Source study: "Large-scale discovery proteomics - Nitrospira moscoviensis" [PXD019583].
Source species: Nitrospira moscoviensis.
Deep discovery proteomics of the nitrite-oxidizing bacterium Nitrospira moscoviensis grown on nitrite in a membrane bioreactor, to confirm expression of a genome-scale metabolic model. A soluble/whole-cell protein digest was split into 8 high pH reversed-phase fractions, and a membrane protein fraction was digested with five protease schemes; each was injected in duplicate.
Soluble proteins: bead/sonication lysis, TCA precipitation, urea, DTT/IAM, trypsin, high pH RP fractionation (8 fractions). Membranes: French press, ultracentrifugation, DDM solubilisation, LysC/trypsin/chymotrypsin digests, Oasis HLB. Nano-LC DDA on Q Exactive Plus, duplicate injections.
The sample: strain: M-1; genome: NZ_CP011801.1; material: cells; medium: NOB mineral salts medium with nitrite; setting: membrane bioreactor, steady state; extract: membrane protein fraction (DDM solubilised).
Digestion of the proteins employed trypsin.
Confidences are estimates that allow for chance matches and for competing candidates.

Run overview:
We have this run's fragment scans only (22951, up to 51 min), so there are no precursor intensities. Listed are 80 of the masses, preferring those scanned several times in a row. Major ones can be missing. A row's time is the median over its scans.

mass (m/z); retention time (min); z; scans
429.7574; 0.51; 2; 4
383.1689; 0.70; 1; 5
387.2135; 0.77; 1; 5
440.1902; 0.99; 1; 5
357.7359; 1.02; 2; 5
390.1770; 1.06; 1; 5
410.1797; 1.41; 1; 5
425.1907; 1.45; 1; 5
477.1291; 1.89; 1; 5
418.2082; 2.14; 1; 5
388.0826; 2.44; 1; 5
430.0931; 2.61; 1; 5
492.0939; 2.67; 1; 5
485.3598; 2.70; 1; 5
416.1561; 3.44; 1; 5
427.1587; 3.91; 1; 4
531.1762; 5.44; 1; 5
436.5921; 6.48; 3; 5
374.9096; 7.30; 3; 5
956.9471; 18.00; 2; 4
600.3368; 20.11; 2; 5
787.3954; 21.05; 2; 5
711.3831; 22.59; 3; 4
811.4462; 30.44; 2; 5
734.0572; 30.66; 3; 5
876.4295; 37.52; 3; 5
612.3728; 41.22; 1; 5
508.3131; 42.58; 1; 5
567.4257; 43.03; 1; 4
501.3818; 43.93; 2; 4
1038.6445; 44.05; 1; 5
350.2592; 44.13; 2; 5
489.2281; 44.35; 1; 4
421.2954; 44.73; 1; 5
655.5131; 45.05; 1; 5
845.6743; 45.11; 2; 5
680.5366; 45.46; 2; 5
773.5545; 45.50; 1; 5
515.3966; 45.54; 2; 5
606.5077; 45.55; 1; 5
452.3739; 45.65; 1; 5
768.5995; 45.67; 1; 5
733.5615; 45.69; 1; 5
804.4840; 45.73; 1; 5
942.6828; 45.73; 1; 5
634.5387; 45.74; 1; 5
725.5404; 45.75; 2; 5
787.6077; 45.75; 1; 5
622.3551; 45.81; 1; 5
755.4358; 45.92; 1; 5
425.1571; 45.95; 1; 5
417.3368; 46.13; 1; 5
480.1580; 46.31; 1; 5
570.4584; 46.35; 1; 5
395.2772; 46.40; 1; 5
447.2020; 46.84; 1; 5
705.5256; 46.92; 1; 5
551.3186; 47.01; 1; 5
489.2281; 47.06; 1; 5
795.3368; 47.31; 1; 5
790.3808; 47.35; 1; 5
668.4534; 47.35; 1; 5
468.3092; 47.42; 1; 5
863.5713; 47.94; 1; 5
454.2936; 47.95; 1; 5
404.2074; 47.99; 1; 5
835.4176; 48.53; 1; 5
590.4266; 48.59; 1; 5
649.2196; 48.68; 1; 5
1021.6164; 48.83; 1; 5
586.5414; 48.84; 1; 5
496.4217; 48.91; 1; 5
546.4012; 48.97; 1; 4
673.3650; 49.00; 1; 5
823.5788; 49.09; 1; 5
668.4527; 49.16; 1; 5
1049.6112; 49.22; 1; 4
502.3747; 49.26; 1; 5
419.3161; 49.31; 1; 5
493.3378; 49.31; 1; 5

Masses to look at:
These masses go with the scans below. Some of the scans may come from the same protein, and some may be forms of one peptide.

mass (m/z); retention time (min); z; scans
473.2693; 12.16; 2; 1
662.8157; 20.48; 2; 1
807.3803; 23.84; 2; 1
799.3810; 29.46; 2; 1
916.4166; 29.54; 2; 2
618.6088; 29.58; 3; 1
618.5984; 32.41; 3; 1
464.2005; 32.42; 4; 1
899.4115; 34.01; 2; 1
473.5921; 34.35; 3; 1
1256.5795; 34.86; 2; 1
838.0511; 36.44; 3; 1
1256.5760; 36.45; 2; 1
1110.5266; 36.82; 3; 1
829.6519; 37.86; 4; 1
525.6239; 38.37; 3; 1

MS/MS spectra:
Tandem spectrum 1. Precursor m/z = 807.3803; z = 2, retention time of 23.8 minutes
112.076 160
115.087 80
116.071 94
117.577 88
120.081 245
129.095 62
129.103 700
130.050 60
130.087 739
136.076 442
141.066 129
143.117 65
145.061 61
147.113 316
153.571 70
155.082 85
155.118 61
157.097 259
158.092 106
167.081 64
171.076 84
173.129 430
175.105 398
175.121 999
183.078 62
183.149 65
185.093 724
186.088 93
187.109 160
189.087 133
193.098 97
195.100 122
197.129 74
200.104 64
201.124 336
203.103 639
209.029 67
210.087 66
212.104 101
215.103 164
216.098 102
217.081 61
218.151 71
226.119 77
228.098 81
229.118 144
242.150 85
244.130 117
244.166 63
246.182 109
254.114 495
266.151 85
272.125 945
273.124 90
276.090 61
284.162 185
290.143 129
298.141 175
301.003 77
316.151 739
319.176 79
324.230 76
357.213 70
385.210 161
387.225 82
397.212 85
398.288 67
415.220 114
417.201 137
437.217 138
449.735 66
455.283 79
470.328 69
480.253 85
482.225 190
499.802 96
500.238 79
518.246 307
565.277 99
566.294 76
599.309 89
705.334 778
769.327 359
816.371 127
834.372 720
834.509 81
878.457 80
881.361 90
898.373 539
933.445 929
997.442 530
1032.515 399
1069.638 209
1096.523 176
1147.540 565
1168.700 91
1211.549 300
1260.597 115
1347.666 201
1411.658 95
Rank 1: TTSLDVVEGM(+15.99)QFDR
Confidence in the match: 0.99
Annotation: {"imm(F)": 120.081, "y1-NH3": 158.092, "a2": 175.105, "y1": 175.121, "b2-H2O": 185.093, "b2": 203.103, "b3-H2O": 272.125, "y2-NH3": 273.124, "y2": 290.143, "internal SLD-H2O": 298.141, "internal SLD": 316.151, "b4-H2O": 385.210, "internal SLDV": 415.220, "internal TSLD": 417.201, "y3": 437.217, "b5-H2O": 500.238, "b5": 518.246, "y4": 565.277, "b6-H2O": 599.309, "y6-CH4SO": 705.334, "y6": 769.327, "y7-CH4SO": 834.372, "y7-NH3": 881.361, "y7": 898.373, "y8-CH4SO": 933.445, "y8": 997.442, "y9-CH4SO": 1032.515, "y9": 1096.523, "y10-CH4SO": 1147.540, "y10": 1211.549, "y12-CH4SO": 1347.666, "y12": 1411.658}

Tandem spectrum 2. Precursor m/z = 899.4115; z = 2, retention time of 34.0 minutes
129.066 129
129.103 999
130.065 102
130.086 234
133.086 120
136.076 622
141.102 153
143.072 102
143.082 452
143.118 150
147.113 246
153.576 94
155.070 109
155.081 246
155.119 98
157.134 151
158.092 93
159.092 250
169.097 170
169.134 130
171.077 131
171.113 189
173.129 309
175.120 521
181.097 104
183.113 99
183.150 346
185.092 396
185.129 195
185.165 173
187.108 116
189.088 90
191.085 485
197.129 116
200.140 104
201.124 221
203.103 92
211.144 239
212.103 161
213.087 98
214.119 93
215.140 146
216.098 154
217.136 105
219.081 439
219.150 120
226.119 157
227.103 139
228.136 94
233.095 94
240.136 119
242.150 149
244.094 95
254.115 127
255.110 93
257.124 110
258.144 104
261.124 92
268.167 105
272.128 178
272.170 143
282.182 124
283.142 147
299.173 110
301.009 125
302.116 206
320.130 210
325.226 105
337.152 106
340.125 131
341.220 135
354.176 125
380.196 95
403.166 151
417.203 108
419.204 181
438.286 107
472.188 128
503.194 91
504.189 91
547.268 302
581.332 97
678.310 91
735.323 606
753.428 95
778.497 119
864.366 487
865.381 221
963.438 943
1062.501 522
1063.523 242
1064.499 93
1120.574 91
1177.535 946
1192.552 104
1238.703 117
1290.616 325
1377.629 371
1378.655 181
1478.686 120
Rank 1: SMTTSLDVVEGMQFD(-18.01)R
Confidence in the match: 0.90
Annotation: {"y1-NH3": 158.092, "y1": 175.120, "a2": 191.085, "b2": 219.081, "y2-NH3": 255.110, "b3-H2O": 302.116, "b3": 320.130, "b4-H2O": 403.166, "y3": 419.204, "internal MQFD(-18.01)": 504.189, "y4": 547.268, "y5": 678.310, "y6": 735.323, "y7": 864.366, "y8": 963.438, "y9": 1062.501, "y10": 1177.535, "y11": 1290.616, "y12": 1377.629, "y13": 1478.686}

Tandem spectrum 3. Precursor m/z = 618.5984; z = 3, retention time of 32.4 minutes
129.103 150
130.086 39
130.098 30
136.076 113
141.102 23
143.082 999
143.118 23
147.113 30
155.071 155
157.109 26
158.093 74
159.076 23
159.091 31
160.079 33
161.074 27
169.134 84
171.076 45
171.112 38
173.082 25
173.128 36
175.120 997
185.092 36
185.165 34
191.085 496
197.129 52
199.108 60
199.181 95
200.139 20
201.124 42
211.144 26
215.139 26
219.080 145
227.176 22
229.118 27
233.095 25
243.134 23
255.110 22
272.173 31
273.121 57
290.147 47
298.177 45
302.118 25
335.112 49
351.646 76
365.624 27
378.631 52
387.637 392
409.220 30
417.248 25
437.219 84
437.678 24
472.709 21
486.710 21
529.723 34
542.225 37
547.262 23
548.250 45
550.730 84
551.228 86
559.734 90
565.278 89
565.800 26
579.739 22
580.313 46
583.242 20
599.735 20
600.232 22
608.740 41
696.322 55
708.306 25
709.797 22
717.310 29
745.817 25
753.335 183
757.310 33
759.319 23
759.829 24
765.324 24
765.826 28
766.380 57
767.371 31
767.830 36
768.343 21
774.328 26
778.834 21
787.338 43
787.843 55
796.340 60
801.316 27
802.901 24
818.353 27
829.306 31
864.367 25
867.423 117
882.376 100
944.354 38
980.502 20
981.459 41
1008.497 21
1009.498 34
Compared with scan 1, the neutral mass is about 240.03 Da heavier. The peaks in common include scan 1's y1, y2, y3 and y4.
Rank 1: SMTTSLDVVEGMQFDR + a calcium ion in place of two protons (+37.947 Da) (site open)
Confidence in the match: 0.90
Annotation: {"y1-H2O": 157.109, "y1-NH3": 158.093, "y1": 175.120, "a2": 191.085, "b2": 219.080, "y2-NH3": 273.121, "y2": 290.147, "b3-H2O": 302.118, "y3": 437.219, "y4-H2O": 547.262, "y4-NH3": 548.250, "y4": 565.278, "y10-NH3++": 608.740, "y5": 696.322, "y12-H2O++": 708.306, "y12++": 717.310, "y6": 753.335, "y13-NH3++": 759.319, "y13++": 767.830, "y14++": 818.353, "y7-H2O": 864.367, "y7": 882.376, "y8": 981.459}

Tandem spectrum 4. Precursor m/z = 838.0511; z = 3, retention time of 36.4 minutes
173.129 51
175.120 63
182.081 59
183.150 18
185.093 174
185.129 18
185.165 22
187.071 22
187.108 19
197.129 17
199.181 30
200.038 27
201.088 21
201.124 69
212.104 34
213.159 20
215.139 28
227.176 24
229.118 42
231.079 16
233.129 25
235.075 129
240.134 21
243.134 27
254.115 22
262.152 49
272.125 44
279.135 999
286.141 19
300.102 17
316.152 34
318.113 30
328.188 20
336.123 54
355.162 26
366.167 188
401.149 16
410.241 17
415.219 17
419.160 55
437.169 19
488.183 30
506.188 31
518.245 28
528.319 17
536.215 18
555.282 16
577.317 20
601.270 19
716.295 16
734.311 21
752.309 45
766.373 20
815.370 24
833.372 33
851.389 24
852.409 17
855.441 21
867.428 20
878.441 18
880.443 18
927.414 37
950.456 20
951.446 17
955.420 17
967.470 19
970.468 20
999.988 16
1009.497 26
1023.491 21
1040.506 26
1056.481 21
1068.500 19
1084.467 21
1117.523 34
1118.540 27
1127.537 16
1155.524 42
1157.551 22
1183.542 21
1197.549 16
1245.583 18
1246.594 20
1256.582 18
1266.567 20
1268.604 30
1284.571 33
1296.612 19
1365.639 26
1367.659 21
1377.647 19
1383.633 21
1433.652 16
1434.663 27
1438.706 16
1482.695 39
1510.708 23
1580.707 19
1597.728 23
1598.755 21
Rank 1: SM(+15.99)TTSLDVVEGMQFDRGYISPY
Confidence in the match: 0.99
Annotation: {"internal SL-CO": 173.129, "y1": 182.081, "internal SP": 185.093, "internal EG": 187.071, "internal SL": 201.124, "internal LD": 229.118, "b2": 235.075, "b3-CH4SO": 272.125, "y2": 279.135, "internal VEG": 286.141, "internal SLD": 316.152, "b3-H2O": 318.113, "internal LDV": 328.188, "b3": 336.123, "y3": 366.167, "internal SLDV": 415.219, "b4-H2O": 419.160, "b4": 437.169, "b5-H2O": 506.188, "b7-H2O": 734.311, "b7": 752.309, "b8-H2O": 833.372, "b8": 851.389, "y7": 855.441, "b17-NH3++": 927.414, "b9": 950.456, "y8": 970.468, "y9": 1117.523, "y10": 1245.583, "y10 isotope": 1246.594, "precursor++": 1256.582, "y12": 1433.652, "y12 isotope": 1434.663}

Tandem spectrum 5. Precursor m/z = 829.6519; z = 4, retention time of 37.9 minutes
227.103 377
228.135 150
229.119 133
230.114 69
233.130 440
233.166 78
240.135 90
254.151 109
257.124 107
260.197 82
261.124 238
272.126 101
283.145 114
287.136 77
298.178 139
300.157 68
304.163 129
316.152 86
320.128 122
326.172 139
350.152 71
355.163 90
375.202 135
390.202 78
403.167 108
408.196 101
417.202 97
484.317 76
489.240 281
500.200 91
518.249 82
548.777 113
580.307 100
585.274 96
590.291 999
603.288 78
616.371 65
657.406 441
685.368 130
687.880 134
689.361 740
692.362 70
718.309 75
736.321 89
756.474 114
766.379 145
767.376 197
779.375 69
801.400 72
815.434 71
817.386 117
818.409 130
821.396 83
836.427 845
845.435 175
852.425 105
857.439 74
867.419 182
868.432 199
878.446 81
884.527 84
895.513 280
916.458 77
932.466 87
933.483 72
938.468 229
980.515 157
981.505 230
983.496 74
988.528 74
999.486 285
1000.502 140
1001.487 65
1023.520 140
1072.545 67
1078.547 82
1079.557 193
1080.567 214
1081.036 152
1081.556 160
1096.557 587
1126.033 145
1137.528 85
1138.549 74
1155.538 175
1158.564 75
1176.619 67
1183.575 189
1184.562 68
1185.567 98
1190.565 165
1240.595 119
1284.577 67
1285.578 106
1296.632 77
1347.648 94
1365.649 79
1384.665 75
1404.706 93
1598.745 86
Rank 1: SMTTSLDVVEGMQFDRGYISPYFVTNAER as its M+2 isotope
Confidence in the match: 0.99
Annotation: {"y2-NH3": 287.136, "internal ISP": 298.178, "y2": 304.163, "internal SLD": 316.152, "b3": 320.128, "y3": 375.202, "b4-H2O": 403.167, "internal PYF": 408.196, "internal TSLD": 417.202, "y4": 489.240, "y9++": 548.777, "y5": 590.291, "b6-H2O": 603.288, "y6": 689.361, "b7-H2O": 718.309, "b7": 736.321, "b8-H2O": 817.386, "y7-H2O": 818.409, "y7": 836.427, "b9-H2O": 916.458, "y8": 999.486, "y9-H2O": 1078.547, "y9-H2O isotope": 1079.557, "y9-H2O 2nd isotope": 1080.567, "y9": 1096.557, "y19++": 1126.033, "y10": 1183.575, "y20++": 1190.565}

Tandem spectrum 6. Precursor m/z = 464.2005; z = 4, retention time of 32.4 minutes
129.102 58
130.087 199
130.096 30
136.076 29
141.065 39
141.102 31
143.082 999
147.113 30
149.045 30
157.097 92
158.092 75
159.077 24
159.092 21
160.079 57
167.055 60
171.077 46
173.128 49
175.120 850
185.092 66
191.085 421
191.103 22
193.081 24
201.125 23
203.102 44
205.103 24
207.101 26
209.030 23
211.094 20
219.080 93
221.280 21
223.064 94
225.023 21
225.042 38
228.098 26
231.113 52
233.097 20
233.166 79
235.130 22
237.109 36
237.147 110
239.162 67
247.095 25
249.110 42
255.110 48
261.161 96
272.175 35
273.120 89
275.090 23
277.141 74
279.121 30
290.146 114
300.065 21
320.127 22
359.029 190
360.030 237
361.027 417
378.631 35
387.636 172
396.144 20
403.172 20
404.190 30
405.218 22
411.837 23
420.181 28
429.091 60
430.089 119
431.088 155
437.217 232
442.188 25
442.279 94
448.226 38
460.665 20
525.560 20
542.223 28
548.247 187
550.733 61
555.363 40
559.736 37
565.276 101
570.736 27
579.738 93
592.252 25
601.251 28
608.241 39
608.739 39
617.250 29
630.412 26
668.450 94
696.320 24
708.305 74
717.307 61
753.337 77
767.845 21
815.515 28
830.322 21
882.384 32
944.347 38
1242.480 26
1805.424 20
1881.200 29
Same neutral mass as scan 3, at another charge and at about the same time. A modification may sit on another residue here, which would move the fragments between the two sites. Recurring here: scan 3's b2, y1, y2, y3, y4, y5, y6 and y12++.
Rank 1: SMTTSLDVVEGMQFDR and a calcium ion in place of two protons (+37.947 Da), position not fixed by the fragments
Confidence in the match: 0.90
Annotation: {"y1-NH3": 158.092, "y1": 175.120, "a2": 191.085, "b2": 219.080, "y2-NH3": 273.120, "y2": 290.146, "b3": 320.127, "b4-H2O": 403.172, "y3": 437.217, "y7++": 460.665, "y4-NH3": 548.247, "y9-H2O++": 550.733, "y9++": 559.736, "y4": 565.276, "y10-H2O++": 608.241, "y10-NH3++": 608.739, "y10++": 617.250, "y5": 696.320, "y12-H2O++": 708.305, "y12++": 717.307, "y6": 753.337}

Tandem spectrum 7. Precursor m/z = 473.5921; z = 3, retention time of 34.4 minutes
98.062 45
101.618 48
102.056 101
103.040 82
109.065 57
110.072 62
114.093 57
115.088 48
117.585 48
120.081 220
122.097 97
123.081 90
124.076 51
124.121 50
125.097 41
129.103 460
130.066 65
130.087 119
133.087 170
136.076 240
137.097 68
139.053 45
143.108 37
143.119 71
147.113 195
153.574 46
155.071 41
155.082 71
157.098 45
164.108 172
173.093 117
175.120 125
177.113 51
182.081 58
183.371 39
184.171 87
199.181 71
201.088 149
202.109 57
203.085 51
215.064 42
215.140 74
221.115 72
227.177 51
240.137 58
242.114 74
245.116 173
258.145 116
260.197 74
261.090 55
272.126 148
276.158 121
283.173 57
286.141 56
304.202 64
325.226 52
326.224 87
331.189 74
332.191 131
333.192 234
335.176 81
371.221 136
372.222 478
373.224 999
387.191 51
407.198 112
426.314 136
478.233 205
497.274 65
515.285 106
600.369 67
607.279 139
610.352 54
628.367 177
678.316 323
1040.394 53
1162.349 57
Rank 1: KTIGDLIAEAMEK
Confidence in the match: 0.99
Annotation: {"imm(E)": 102.056, "y1-H2O": 129.103, "y2-NH3++": 130.066, "y1-NH3": 130.087, "y1": 147.113, "b5++": 258.145, "internal AEA": 272.126, "y2": 276.158, "internal IGD": 286.141, "b3-H2O": 325.226, "y7-H2O++": 387.191, "y3": 407.198, "y4": 478.233, "b5-H2O": 497.274, "b5": 515.285, "y5": 607.279, "b6-H2O": 610.352, "b6": 628.367, "y6": 678.316}

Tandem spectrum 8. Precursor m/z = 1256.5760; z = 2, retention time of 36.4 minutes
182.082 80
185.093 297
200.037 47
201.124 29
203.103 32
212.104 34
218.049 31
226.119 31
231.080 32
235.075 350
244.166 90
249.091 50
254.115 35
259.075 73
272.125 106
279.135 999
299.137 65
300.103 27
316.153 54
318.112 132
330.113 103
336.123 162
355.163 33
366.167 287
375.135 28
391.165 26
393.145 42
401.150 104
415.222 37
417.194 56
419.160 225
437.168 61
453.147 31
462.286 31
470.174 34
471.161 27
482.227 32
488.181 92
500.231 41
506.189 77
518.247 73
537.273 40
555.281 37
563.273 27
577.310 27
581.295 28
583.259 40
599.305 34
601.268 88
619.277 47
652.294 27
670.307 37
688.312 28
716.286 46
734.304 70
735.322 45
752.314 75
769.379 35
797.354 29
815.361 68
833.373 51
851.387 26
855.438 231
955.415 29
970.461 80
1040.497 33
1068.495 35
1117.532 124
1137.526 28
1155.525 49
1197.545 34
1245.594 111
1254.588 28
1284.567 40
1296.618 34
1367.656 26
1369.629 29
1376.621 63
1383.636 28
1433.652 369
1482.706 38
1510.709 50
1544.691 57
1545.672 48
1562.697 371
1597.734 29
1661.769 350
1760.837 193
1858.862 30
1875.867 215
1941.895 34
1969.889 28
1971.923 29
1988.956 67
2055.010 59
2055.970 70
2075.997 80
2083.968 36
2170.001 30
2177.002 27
Same neutral mass as scan 4, in a different charge state and at about the same time. Shared peaks include that scan's y1, y2, y3, y7, y8, y9, y10 and y12.
Rank 1: SM(+15.99)TTSLDVVEGMQFDRGYISPY
Confidence in the match: 0.99
Annotation: {"y1": 182.082, "internal SP": 185.093, "internal SL": 201.124, "internal TT": 203.103, "internal M(+15.99)T-H2O": 231.080, "b2": 235.075, "internal M(+15.99)T": 249.091, "b3-CH4SO": 272.125, "y2": 279.135, "internal SLD": 316.153, "b3-H2O": 318.112, "b3": 336.123, "y3": 366.167, "internal QFD": 391.165, "internal SLDV": 415.222, "b4-H2O": 419.160, "b4": 437.168, "b5-H2O": 506.189, "b6-H2O": 619.277, "b7-CH4SO": 688.312, "b7-H2O": 734.304, "b7": 752.314, "b8-H2O": 833.373, "b8": 851.387, "y7": 855.438, "y8": 970.461, "y9": 1117.532, "y10": 1245.594, "y12": 1433.652, "y13-H2O": 1544.691, "y13-NH3": 1545.672, "y13": 1562.697, "y14": 1661.769, "y15": 1760.837, "y16": 1875.867, "b18-CH4SO": 1969.889, "y17-NH3": 1971.923, "y17": 1988.956, "y18": 2075.997}

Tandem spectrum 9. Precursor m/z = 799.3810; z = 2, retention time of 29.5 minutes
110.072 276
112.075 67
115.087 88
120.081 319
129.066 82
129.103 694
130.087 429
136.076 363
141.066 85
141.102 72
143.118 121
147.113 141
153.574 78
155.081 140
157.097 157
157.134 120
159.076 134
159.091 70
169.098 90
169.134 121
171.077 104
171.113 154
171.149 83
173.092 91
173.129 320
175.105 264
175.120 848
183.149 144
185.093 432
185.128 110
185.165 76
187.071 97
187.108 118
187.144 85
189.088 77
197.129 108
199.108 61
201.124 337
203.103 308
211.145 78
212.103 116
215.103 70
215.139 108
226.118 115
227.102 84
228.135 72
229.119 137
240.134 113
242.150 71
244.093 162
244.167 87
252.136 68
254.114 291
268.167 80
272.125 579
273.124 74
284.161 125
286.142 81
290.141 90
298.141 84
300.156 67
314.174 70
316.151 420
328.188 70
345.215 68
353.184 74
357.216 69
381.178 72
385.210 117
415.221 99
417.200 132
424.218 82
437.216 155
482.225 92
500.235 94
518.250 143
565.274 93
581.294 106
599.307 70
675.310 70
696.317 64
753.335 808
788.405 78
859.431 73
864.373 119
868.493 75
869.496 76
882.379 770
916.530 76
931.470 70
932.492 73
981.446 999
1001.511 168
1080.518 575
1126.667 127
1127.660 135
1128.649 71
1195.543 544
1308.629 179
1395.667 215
Compared with scan 1, the neutral mass is about 16.00 Da lighter. The peaks in common include that scan's b2, b5, y1, y3 and y4. Shifted by that mass: scan 1's y6 to 753.335, y7 to 882.379, y8 to 981.446, y9 to 1080.518, y10 to 1195.543.
Rank 1: TTSLDVVEGMQFDR
Confidence in the match: 0.99
Annotation: {"imm(F)": 120.081, "internal EG-CO": 159.076, "internal TS-H2O": 171.077, "internal SL-CO": 173.129, "a2": 175.105, "y1": 175.120, "b2-H2O": 185.093, "internal EG": 187.071, "internal DV-CO": 187.108, "internal TS": 189.088, "internal SL": 201.124, "b2": 203.103, "internal DV": 215.103, "internal LD": 229.119, "b3-H2O": 272.125, "y2-NH3": 273.124, "internal VEG": 286.142, "internal SLD-H2O": 298.141, "internal DVV": 314.174, "internal SLD": 316.151, "internal LDV": 328.188, "b4-H2O": 385.210, "internal SLDV": 415.221, "internal TSLD": 417.200, "y3": 437.216, "y8-H2O++": 482.225, "b5-H2O": 500.235, "b5": 518.250, "y4": 565.274, "b6-H2O": 599.307, "y5": 696.317, "y6": 753.335, "y7-H2O": 864.373, "y7": 882.379, "y8": 981.446, "y9": 1080.518, "y10": 1195.543, "b12": 1308.629, "y12": 1395.667}

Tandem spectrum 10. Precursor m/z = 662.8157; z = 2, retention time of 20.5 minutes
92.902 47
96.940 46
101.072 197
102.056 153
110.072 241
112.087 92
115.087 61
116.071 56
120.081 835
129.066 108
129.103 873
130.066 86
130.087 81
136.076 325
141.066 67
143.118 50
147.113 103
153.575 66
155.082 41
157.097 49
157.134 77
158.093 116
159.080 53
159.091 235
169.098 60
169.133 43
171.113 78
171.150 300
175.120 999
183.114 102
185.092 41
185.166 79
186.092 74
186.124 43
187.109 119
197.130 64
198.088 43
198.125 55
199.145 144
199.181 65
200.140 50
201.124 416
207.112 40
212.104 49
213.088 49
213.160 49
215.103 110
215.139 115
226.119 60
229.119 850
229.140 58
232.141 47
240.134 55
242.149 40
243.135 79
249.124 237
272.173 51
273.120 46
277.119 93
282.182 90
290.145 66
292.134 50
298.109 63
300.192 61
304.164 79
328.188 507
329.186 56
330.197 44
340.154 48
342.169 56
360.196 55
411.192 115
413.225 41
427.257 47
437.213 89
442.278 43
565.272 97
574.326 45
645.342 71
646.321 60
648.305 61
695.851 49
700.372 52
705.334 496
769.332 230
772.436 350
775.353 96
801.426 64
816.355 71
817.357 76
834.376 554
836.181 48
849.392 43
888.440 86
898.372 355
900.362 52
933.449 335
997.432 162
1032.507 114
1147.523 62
Against scan 1, this peptide measures about 289.13 Da lighter. Shared peaks include that scan's y1, y2, y3, y4, y6, y7 and y8. Shifted by that mass: scan 1's b5 to 229.119 (b2 here).
Rank 1: LDVVEGM(+15.99)QFDR
Confidence in the match: 0.99
Annotation: {"imm(Q)": 101.072, "imm(E)": 102.056, "imm(R-NH3)": 112.087, "imm(F)": 120.081, "y1-NH3": 158.093, "y1": 175.120, "a2": 201.124, "b2": 229.119, "y2-NH3": 273.120, "y2": 290.145, "a3": 300.192, "b3": 328.188, "b4": 427.257, "y3": 437.213, "y4": 565.272, "y6-CH4SO": 705.334, "y6": 769.332, "y7-CH4SO": 834.376, "y7": 898.372, "y8-CH4SO": 933.449, "y8": 997.432, "y9-CH4SO": 1032.507}

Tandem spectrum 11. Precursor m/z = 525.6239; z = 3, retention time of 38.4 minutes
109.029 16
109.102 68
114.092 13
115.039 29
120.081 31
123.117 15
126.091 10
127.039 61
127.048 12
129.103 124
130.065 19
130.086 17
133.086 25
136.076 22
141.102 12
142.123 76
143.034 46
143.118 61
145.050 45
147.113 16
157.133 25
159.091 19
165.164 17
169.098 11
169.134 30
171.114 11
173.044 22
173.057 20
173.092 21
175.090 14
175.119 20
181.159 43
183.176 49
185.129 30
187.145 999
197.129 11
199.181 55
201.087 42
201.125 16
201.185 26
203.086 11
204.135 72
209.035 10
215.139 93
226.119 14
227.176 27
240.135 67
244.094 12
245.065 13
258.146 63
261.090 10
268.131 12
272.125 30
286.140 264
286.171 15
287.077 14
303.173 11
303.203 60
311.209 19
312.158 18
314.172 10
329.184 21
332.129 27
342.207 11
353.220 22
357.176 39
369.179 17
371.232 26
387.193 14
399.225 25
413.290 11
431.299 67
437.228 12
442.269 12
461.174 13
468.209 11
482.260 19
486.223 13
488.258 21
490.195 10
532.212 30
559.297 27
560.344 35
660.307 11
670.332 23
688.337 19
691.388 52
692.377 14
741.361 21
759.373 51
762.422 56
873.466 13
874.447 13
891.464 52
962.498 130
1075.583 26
Rank 1: TIGDLIAEAMEKVGK
Confidence in the match: 0.99
Annotation: {"y1-H2O": 129.103, "y1-NH3": 130.086, "internal IG-CO": 143.118, "y1": 147.113, "internal IA-CO": 157.133, "internal IG": 171.114, "internal GD": 173.057, "internal AE-CO": 173.092, "internal AM-CO": 175.090, "internal IA": 185.129, "a2": 187.145, "b2-H2O": 197.129, "internal LI-CO": 199.181, "internal AE": 201.087, "internal AM": 203.086, "y2": 204.135, "b2": 215.139, "internal LI": 227.176, "internal EK-H2O": 240.135, "internal EK": 258.146, "internal ME": 261.090, "internal AEA": 272.125, "internal IGD": 286.140, "y3": 303.203, "internal IAE": 314.172, "internal EAM": 332.129, "b4-H2O": 369.179, "b4": 387.193, "internal IGDL": 399.225, "y4-H2O": 413.290, "y4": 431.299, "y8-H2O++": 437.228, "internal EAME": 461.174, "b5-H2O": 482.260, "internal MEKV": 488.258, "y5": 560.344, "y6": 691.388, "y7": 762.422, "y8-NH3": 874.447, "y8": 891.464, "y9": 962.498, "y10": 1075.583}

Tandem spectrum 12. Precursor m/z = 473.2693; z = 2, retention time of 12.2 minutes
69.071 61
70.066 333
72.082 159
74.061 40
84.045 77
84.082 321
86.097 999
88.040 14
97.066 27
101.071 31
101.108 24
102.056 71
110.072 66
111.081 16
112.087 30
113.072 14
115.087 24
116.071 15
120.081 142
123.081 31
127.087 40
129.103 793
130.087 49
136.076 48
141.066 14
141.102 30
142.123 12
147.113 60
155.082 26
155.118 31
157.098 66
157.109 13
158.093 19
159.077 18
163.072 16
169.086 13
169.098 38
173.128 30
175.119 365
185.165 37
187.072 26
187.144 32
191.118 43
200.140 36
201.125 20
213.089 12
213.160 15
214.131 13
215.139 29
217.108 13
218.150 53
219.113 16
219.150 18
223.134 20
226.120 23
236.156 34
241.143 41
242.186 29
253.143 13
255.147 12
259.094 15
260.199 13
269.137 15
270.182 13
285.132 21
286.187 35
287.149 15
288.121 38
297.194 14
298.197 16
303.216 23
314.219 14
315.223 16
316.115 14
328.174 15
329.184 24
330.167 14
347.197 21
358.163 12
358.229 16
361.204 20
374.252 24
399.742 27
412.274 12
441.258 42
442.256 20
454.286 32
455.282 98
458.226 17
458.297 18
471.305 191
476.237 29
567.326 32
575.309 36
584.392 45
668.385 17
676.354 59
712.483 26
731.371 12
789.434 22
Rank 1: GVITVEEAK
Confidence in the match: 0.95
Annotation: {"imm(V)": 72.082, "imm(T)": 74.061, "imm(E-H2O)": 84.045, "imm(K-NH3)": 84.082, "imm(L/I)": 86.097, "imm(K)": 101.108, "imm(E)": 102.056, "a2": 129.103, "y1-NH3": 130.087, "y1": 147.113, "b2": 157.098, "internal VI-CO": 185.165, "internal IT-CO": 187.144, "y2-H2O": 200.140, "y2-NH3": 201.125, "internal VI": 213.160, "internal IT": 215.139, "y2": 218.150, "a3": 242.186, "internal EE": 259.094, "b3": 270.182, "y3-H2O": 329.184, "y3-NH3": 330.167, "y3": 347.197, "internal VEE": 358.163, "y4-H2O": 458.226, "y4": 476.237, "y5": 575.309, "y6": 676.354, "y7": 789.434}

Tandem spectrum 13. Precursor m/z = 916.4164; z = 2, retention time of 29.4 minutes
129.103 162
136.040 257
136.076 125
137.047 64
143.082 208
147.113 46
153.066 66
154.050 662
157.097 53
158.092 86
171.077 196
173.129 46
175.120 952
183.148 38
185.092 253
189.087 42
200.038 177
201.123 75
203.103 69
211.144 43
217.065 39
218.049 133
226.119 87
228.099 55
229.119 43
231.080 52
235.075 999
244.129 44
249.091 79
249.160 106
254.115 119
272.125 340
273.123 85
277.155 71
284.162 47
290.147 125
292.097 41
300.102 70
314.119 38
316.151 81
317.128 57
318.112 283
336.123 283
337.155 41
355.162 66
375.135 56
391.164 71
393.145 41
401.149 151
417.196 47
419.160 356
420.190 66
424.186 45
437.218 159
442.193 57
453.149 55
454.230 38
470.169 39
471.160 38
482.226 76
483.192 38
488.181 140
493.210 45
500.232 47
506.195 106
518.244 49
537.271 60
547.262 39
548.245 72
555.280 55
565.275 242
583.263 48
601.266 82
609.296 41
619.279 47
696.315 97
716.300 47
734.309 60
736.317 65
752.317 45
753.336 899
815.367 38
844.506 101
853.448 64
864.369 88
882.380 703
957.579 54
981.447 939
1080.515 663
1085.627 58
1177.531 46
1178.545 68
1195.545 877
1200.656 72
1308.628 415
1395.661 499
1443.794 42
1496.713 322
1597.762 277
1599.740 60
Against scan 1, this peptide measures about 218.07 Da heavier. The peaks in common include scan 1's y1, y2, y3 and y4.
Rank 1: SM(+15.99)TTSLDVVEGMQFDR
Confidence in the match: 0.99
Annotation: {"y1-NH3": 158.092, "b2-CH4SO": 171.077, "internal SL-CO": 173.129, "y1": 175.120, "internal TT-H2O": 185.092, "internal TS": 189.087, "internal SL": 201.123, "internal TT": 203.103, "b2-H2O": 217.065, "internal LD": 229.119, "internal M(+15.99)T-H2O": 231.080, "b2": 235.075, "internal M(+15.99)T": 249.091, "b3-CH4SO": 272.125, "y2-NH3": 273.123, "y2": 290.147, "internal SLD": 316.151, "internal GMQ": 317.128, "b3-H2O": 318.112, "b3": 336.123, "internal QFD": 391.164, "internal TSLD": 417.196, "b4-H2O": 419.160, "y3-NH3": 420.190, "y3": 437.218, "y8-H2O++": 482.226, "b5-H2O": 506.195, "y4-H2O": 547.262, "y4-NH3": 548.245, "y4": 565.275, "b6-H2O": 619.279, "y5": 696.315, "b7-H2O": 734.309, "y6-NH3": 736.317, "b7": 752.317, "y6": 753.336, "y7-H2O": 864.369, "y7": 882.380, "y8": 981.447, "y9": 1080.515, "y10-H2O": 1177.531, "y10": 1195.545, "y11": 1308.628, "y12": 1395.661, "y13": 1496.713, "y14": 1597.762}

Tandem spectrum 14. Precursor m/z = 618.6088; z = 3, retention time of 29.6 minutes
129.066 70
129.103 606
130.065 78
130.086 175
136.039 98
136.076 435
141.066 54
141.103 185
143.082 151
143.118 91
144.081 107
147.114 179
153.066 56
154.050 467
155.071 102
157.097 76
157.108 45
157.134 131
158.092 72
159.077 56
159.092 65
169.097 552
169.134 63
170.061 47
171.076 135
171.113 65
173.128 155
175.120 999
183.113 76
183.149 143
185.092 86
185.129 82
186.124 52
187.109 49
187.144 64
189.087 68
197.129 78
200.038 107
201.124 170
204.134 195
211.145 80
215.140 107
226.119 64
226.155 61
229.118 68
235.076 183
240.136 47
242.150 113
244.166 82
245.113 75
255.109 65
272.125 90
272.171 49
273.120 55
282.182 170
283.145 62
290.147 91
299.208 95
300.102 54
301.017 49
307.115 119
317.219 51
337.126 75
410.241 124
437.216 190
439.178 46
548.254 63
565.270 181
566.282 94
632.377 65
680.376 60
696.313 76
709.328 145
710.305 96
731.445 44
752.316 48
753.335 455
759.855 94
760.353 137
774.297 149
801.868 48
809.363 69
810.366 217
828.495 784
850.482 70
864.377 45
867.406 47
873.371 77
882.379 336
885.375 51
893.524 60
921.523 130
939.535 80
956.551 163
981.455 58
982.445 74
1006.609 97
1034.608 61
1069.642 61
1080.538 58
Relative to scan 13, the neutral mass is about 21.99 Da heavier. The peaks in common include scan 13's y1, y2, y3, y4, y5, y6, y7 and y8. Shifted by that mass: that scan's b7 to 774.297.
Rank 1: SM(+15.99)TTSLDVVEGMQFDR, carrying a sodium ion in place of a proton (+21.982 Da) at an undetermined site
Confidence in the match: 0.90
Annotation: {"y1-H2O": 157.108, "y1-NH3": 158.092, "b2-CH4SO": 171.076, "y1": 175.120, "b2": 235.076, "b3-CH4SO": 272.125, "y2-NH3": 273.120, "y4++": 283.145, "y2": 290.147, "y3": 437.216, "y4-NH3": 548.254, "y4": 565.270, "y5": 696.313, "y12++": 709.328, "y6": 753.335, "y13++": 759.855, "y13++ isotope": 760.353, "b7": 774.297, "y14-NH3++": 801.868, "b8-CH4SO": 809.363, "y14++": 810.366, "y7-H2O": 864.377, "b8": 873.371, "y7": 882.379, "y8": 981.455}

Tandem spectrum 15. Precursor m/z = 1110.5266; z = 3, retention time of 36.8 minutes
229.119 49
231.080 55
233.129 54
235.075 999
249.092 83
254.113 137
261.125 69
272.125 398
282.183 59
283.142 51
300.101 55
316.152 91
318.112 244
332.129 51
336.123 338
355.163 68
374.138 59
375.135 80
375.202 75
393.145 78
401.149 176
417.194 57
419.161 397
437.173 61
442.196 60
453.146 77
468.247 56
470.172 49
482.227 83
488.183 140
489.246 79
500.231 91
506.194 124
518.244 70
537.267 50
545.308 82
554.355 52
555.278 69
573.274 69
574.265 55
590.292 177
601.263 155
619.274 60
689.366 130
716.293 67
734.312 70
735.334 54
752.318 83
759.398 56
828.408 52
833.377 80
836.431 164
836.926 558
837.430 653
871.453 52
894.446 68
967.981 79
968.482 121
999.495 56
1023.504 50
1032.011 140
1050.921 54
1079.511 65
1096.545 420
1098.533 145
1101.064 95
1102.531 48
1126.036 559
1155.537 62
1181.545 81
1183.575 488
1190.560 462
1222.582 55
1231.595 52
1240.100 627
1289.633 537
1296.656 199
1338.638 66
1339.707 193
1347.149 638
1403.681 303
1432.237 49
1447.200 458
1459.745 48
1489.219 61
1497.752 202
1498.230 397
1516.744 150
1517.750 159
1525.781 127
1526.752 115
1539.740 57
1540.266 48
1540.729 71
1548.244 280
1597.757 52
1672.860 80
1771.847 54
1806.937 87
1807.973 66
Relative to scan 8, this peptide measures about 817.42 Da heavier. The peaks in common include scan 8's b2, b3, b4 and b7. Moved by the same mass: scan 8's y1 to 999.495 (y8 here), y2 to 1096.545 (y9 here), y3 to 1183.575 (y10 here), y7 to 1672.860 (y14 here).
Rank 1: SM(+15.99)TTSLDVVEGMQFDRGYISPYFVTNAER
Confidence in the match: 0.99
Annotation: {"internal LD": 229.119, "internal M(+15.99)T-H2O": 231.080, "internal PY-CO": 233.129, "b2": 235.075, "internal M(+15.99)T": 249.092, "internal PY": 261.125, "b3-CH4SO": 272.125, "internal SLD": 316.152, "b3-H2O": 318.112, "b3": 336.123, "y3": 375.202, "b4-H2O": 419.161, "b4": 437.173, "y4": 489.246, "b5-H2O": 506.194, "y5-NH3": 573.274, "y5": 590.292, "b6-H2O": 619.274, "y6": 689.366, "b7-H2O": 734.312, "b7": 752.318, "y14-NH3++": 828.408, "b8-H2O": 833.377, "y7": 836.431, "y14++": 836.926, "y14++ isotope": 837.430, "y15++": 894.446, "y16++": 967.981, "y16++ isotope": 968.482, "y8": 999.495, "y17-NH3++": 1023.504, "y17++": 1032.011, "b10": 1079.511, "y9": 1096.545, "y19++": 1126.036, "y20-H2O++": 1181.545, "y10": 1183.575, "y20++": 1190.560, "y21-NH3++": 1231.595, "y21++": 1240.100, "y22++": 1289.633, "y11": 1296.656, "y23-NH3++": 1338.638, "y23++": 1347.149, "y24++": 1403.681, "y25++": 1447.200, "y12": 1459.745, "y26-NH3++": 1489.219, "y26++": 1497.752, "y13": 1516.744, "y13 isotope": 1517.750, "y27-NH3++": 1539.740, "y27++": 1548.244, "y14": 1672.860}

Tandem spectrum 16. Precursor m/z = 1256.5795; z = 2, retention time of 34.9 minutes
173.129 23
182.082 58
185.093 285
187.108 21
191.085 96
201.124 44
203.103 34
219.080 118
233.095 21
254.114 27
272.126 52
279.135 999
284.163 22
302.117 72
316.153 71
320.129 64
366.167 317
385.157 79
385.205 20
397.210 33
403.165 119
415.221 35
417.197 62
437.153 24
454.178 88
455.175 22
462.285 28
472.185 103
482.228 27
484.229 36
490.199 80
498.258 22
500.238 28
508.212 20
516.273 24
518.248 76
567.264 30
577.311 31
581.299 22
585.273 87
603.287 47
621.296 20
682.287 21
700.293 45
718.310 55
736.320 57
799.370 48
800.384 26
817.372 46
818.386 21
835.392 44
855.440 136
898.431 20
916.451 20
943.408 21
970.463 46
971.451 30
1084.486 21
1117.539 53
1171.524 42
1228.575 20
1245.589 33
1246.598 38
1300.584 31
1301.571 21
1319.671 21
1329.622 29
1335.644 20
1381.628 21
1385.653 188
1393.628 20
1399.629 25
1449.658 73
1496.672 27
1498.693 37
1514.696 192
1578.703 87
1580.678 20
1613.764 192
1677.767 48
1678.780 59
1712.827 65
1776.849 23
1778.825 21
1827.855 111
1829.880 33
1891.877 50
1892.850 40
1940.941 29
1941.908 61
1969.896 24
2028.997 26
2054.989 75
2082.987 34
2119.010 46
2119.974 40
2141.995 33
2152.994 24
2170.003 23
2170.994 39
The same precursor as scan 8, but 2 min earlier. A modification may sit on another residue here, which would move the fragments between the two sites. The peaks in common include that scan's y1, y2, y3, y7, y8, y9 and y10.
Rank 1: SMTTSLDVVEGM(+15.99)QFDRGYISPY
Confidence in the match: 0.99
Annotation: {"internal SL-CO": 173.129, "y1": 182.082, "internal SP": 185.093, "a2": 191.085, "internal SL": 201.124, "internal TT": 203.103, "b2": 219.080, "internal MT": 233.095, "y2": 279.135, "b3-H2O": 302.117, "internal SLD": 316.153, "b3": 320.129, "y3": 366.167, "b4-H2O": 403.165, "internal SLDV": 415.221, "internal TSLD": 417.197, "b5-H2O": 490.199, "b5": 508.212, "b6-H2O": 603.287, "b6": 621.296, "b7-H2O": 718.310, "b7": 736.320, "b8-H2O": 817.372, "b8": 835.392, "y7": 855.440, "b9-H2O": 916.451, "y8": 970.463, "y9": 1117.539, "y10-NH3": 1228.575, "y10": 1245.589, "y10 isotope": 1246.598, "y12-CH4SO": 1385.653, "y12": 1449.658, "y13-CH4SO": 1514.696, "y13": 1578.703, "y14-CH4SO": 1613.764, "y14": 1677.767, "y14 isotope": 1678.780, "y15-CH4SO": 1712.827, "y15": 1776.849, "y16-CH4SO": 1827.855, "y16": 1891.877, "y17-CH4SO": 1940.941, "b18-CH4SO": 1969.896, "b19-CH4SO": 2082.987}

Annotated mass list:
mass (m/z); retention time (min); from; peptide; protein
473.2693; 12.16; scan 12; GVITVEEAK; groEL
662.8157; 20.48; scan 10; LDVVEGM(+15.99)QFDR; groEL
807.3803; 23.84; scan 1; TTSLDVVEGM(+15.99)QFDR; groEL
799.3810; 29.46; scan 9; TTSLDVVEGMQFDR; groEL
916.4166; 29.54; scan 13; SM(+15.99)TTSLDVVEGMQFDR; groEL
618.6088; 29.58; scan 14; SM(+15.99)TTSLDVVEGMQFDR with a sodium ion in place of a proton (+21.982 Da) (unlocalised); groEL
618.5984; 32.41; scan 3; SMTTSLDVVEGMQFDR with a calcium ion in place of two protons (+37.947 Da); the site is not settled; groEL
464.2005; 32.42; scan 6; SMTTSLDVVEGMQFDR plus a calcium ion in place of two protons (+37.947 Da), site not determined; groEL
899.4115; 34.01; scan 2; SMTTSLDVVEGMQFD(-18.01)R; groEL
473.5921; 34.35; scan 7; KTIGDLIAEAMEK; groEL
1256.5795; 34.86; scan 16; SMTTSLDVVEGM(+15.99)QFDRGYISPY; groEL
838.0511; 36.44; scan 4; SM(+15.99)TTSLDVVEGMQFDRGYISPY; groEL
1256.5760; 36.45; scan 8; SM(+15.99)TTSLDVVEGMQFDRGYISPY; groEL
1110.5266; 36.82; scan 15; SM(+15.99)TTSLDVVEGMQFDRGYISPYFVTNAER; groEL
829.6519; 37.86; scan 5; SMTTSLDVVEGMQFDRGYISPYFVTNAER as its M+2 isotope; groEL
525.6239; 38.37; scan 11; TIGDLIAEAMEKVGK; groEL

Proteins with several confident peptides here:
- Scans 1, 2, 3, 4, 5, 6, 7, 8, 9, 10, 11, 12, 13, 14, 15 and 16: 8 peptides of Chaperonin GroEL (groEL, A0A0K2G9S5). These scans cover residues 155-170 and 172-209 of its 545 residues.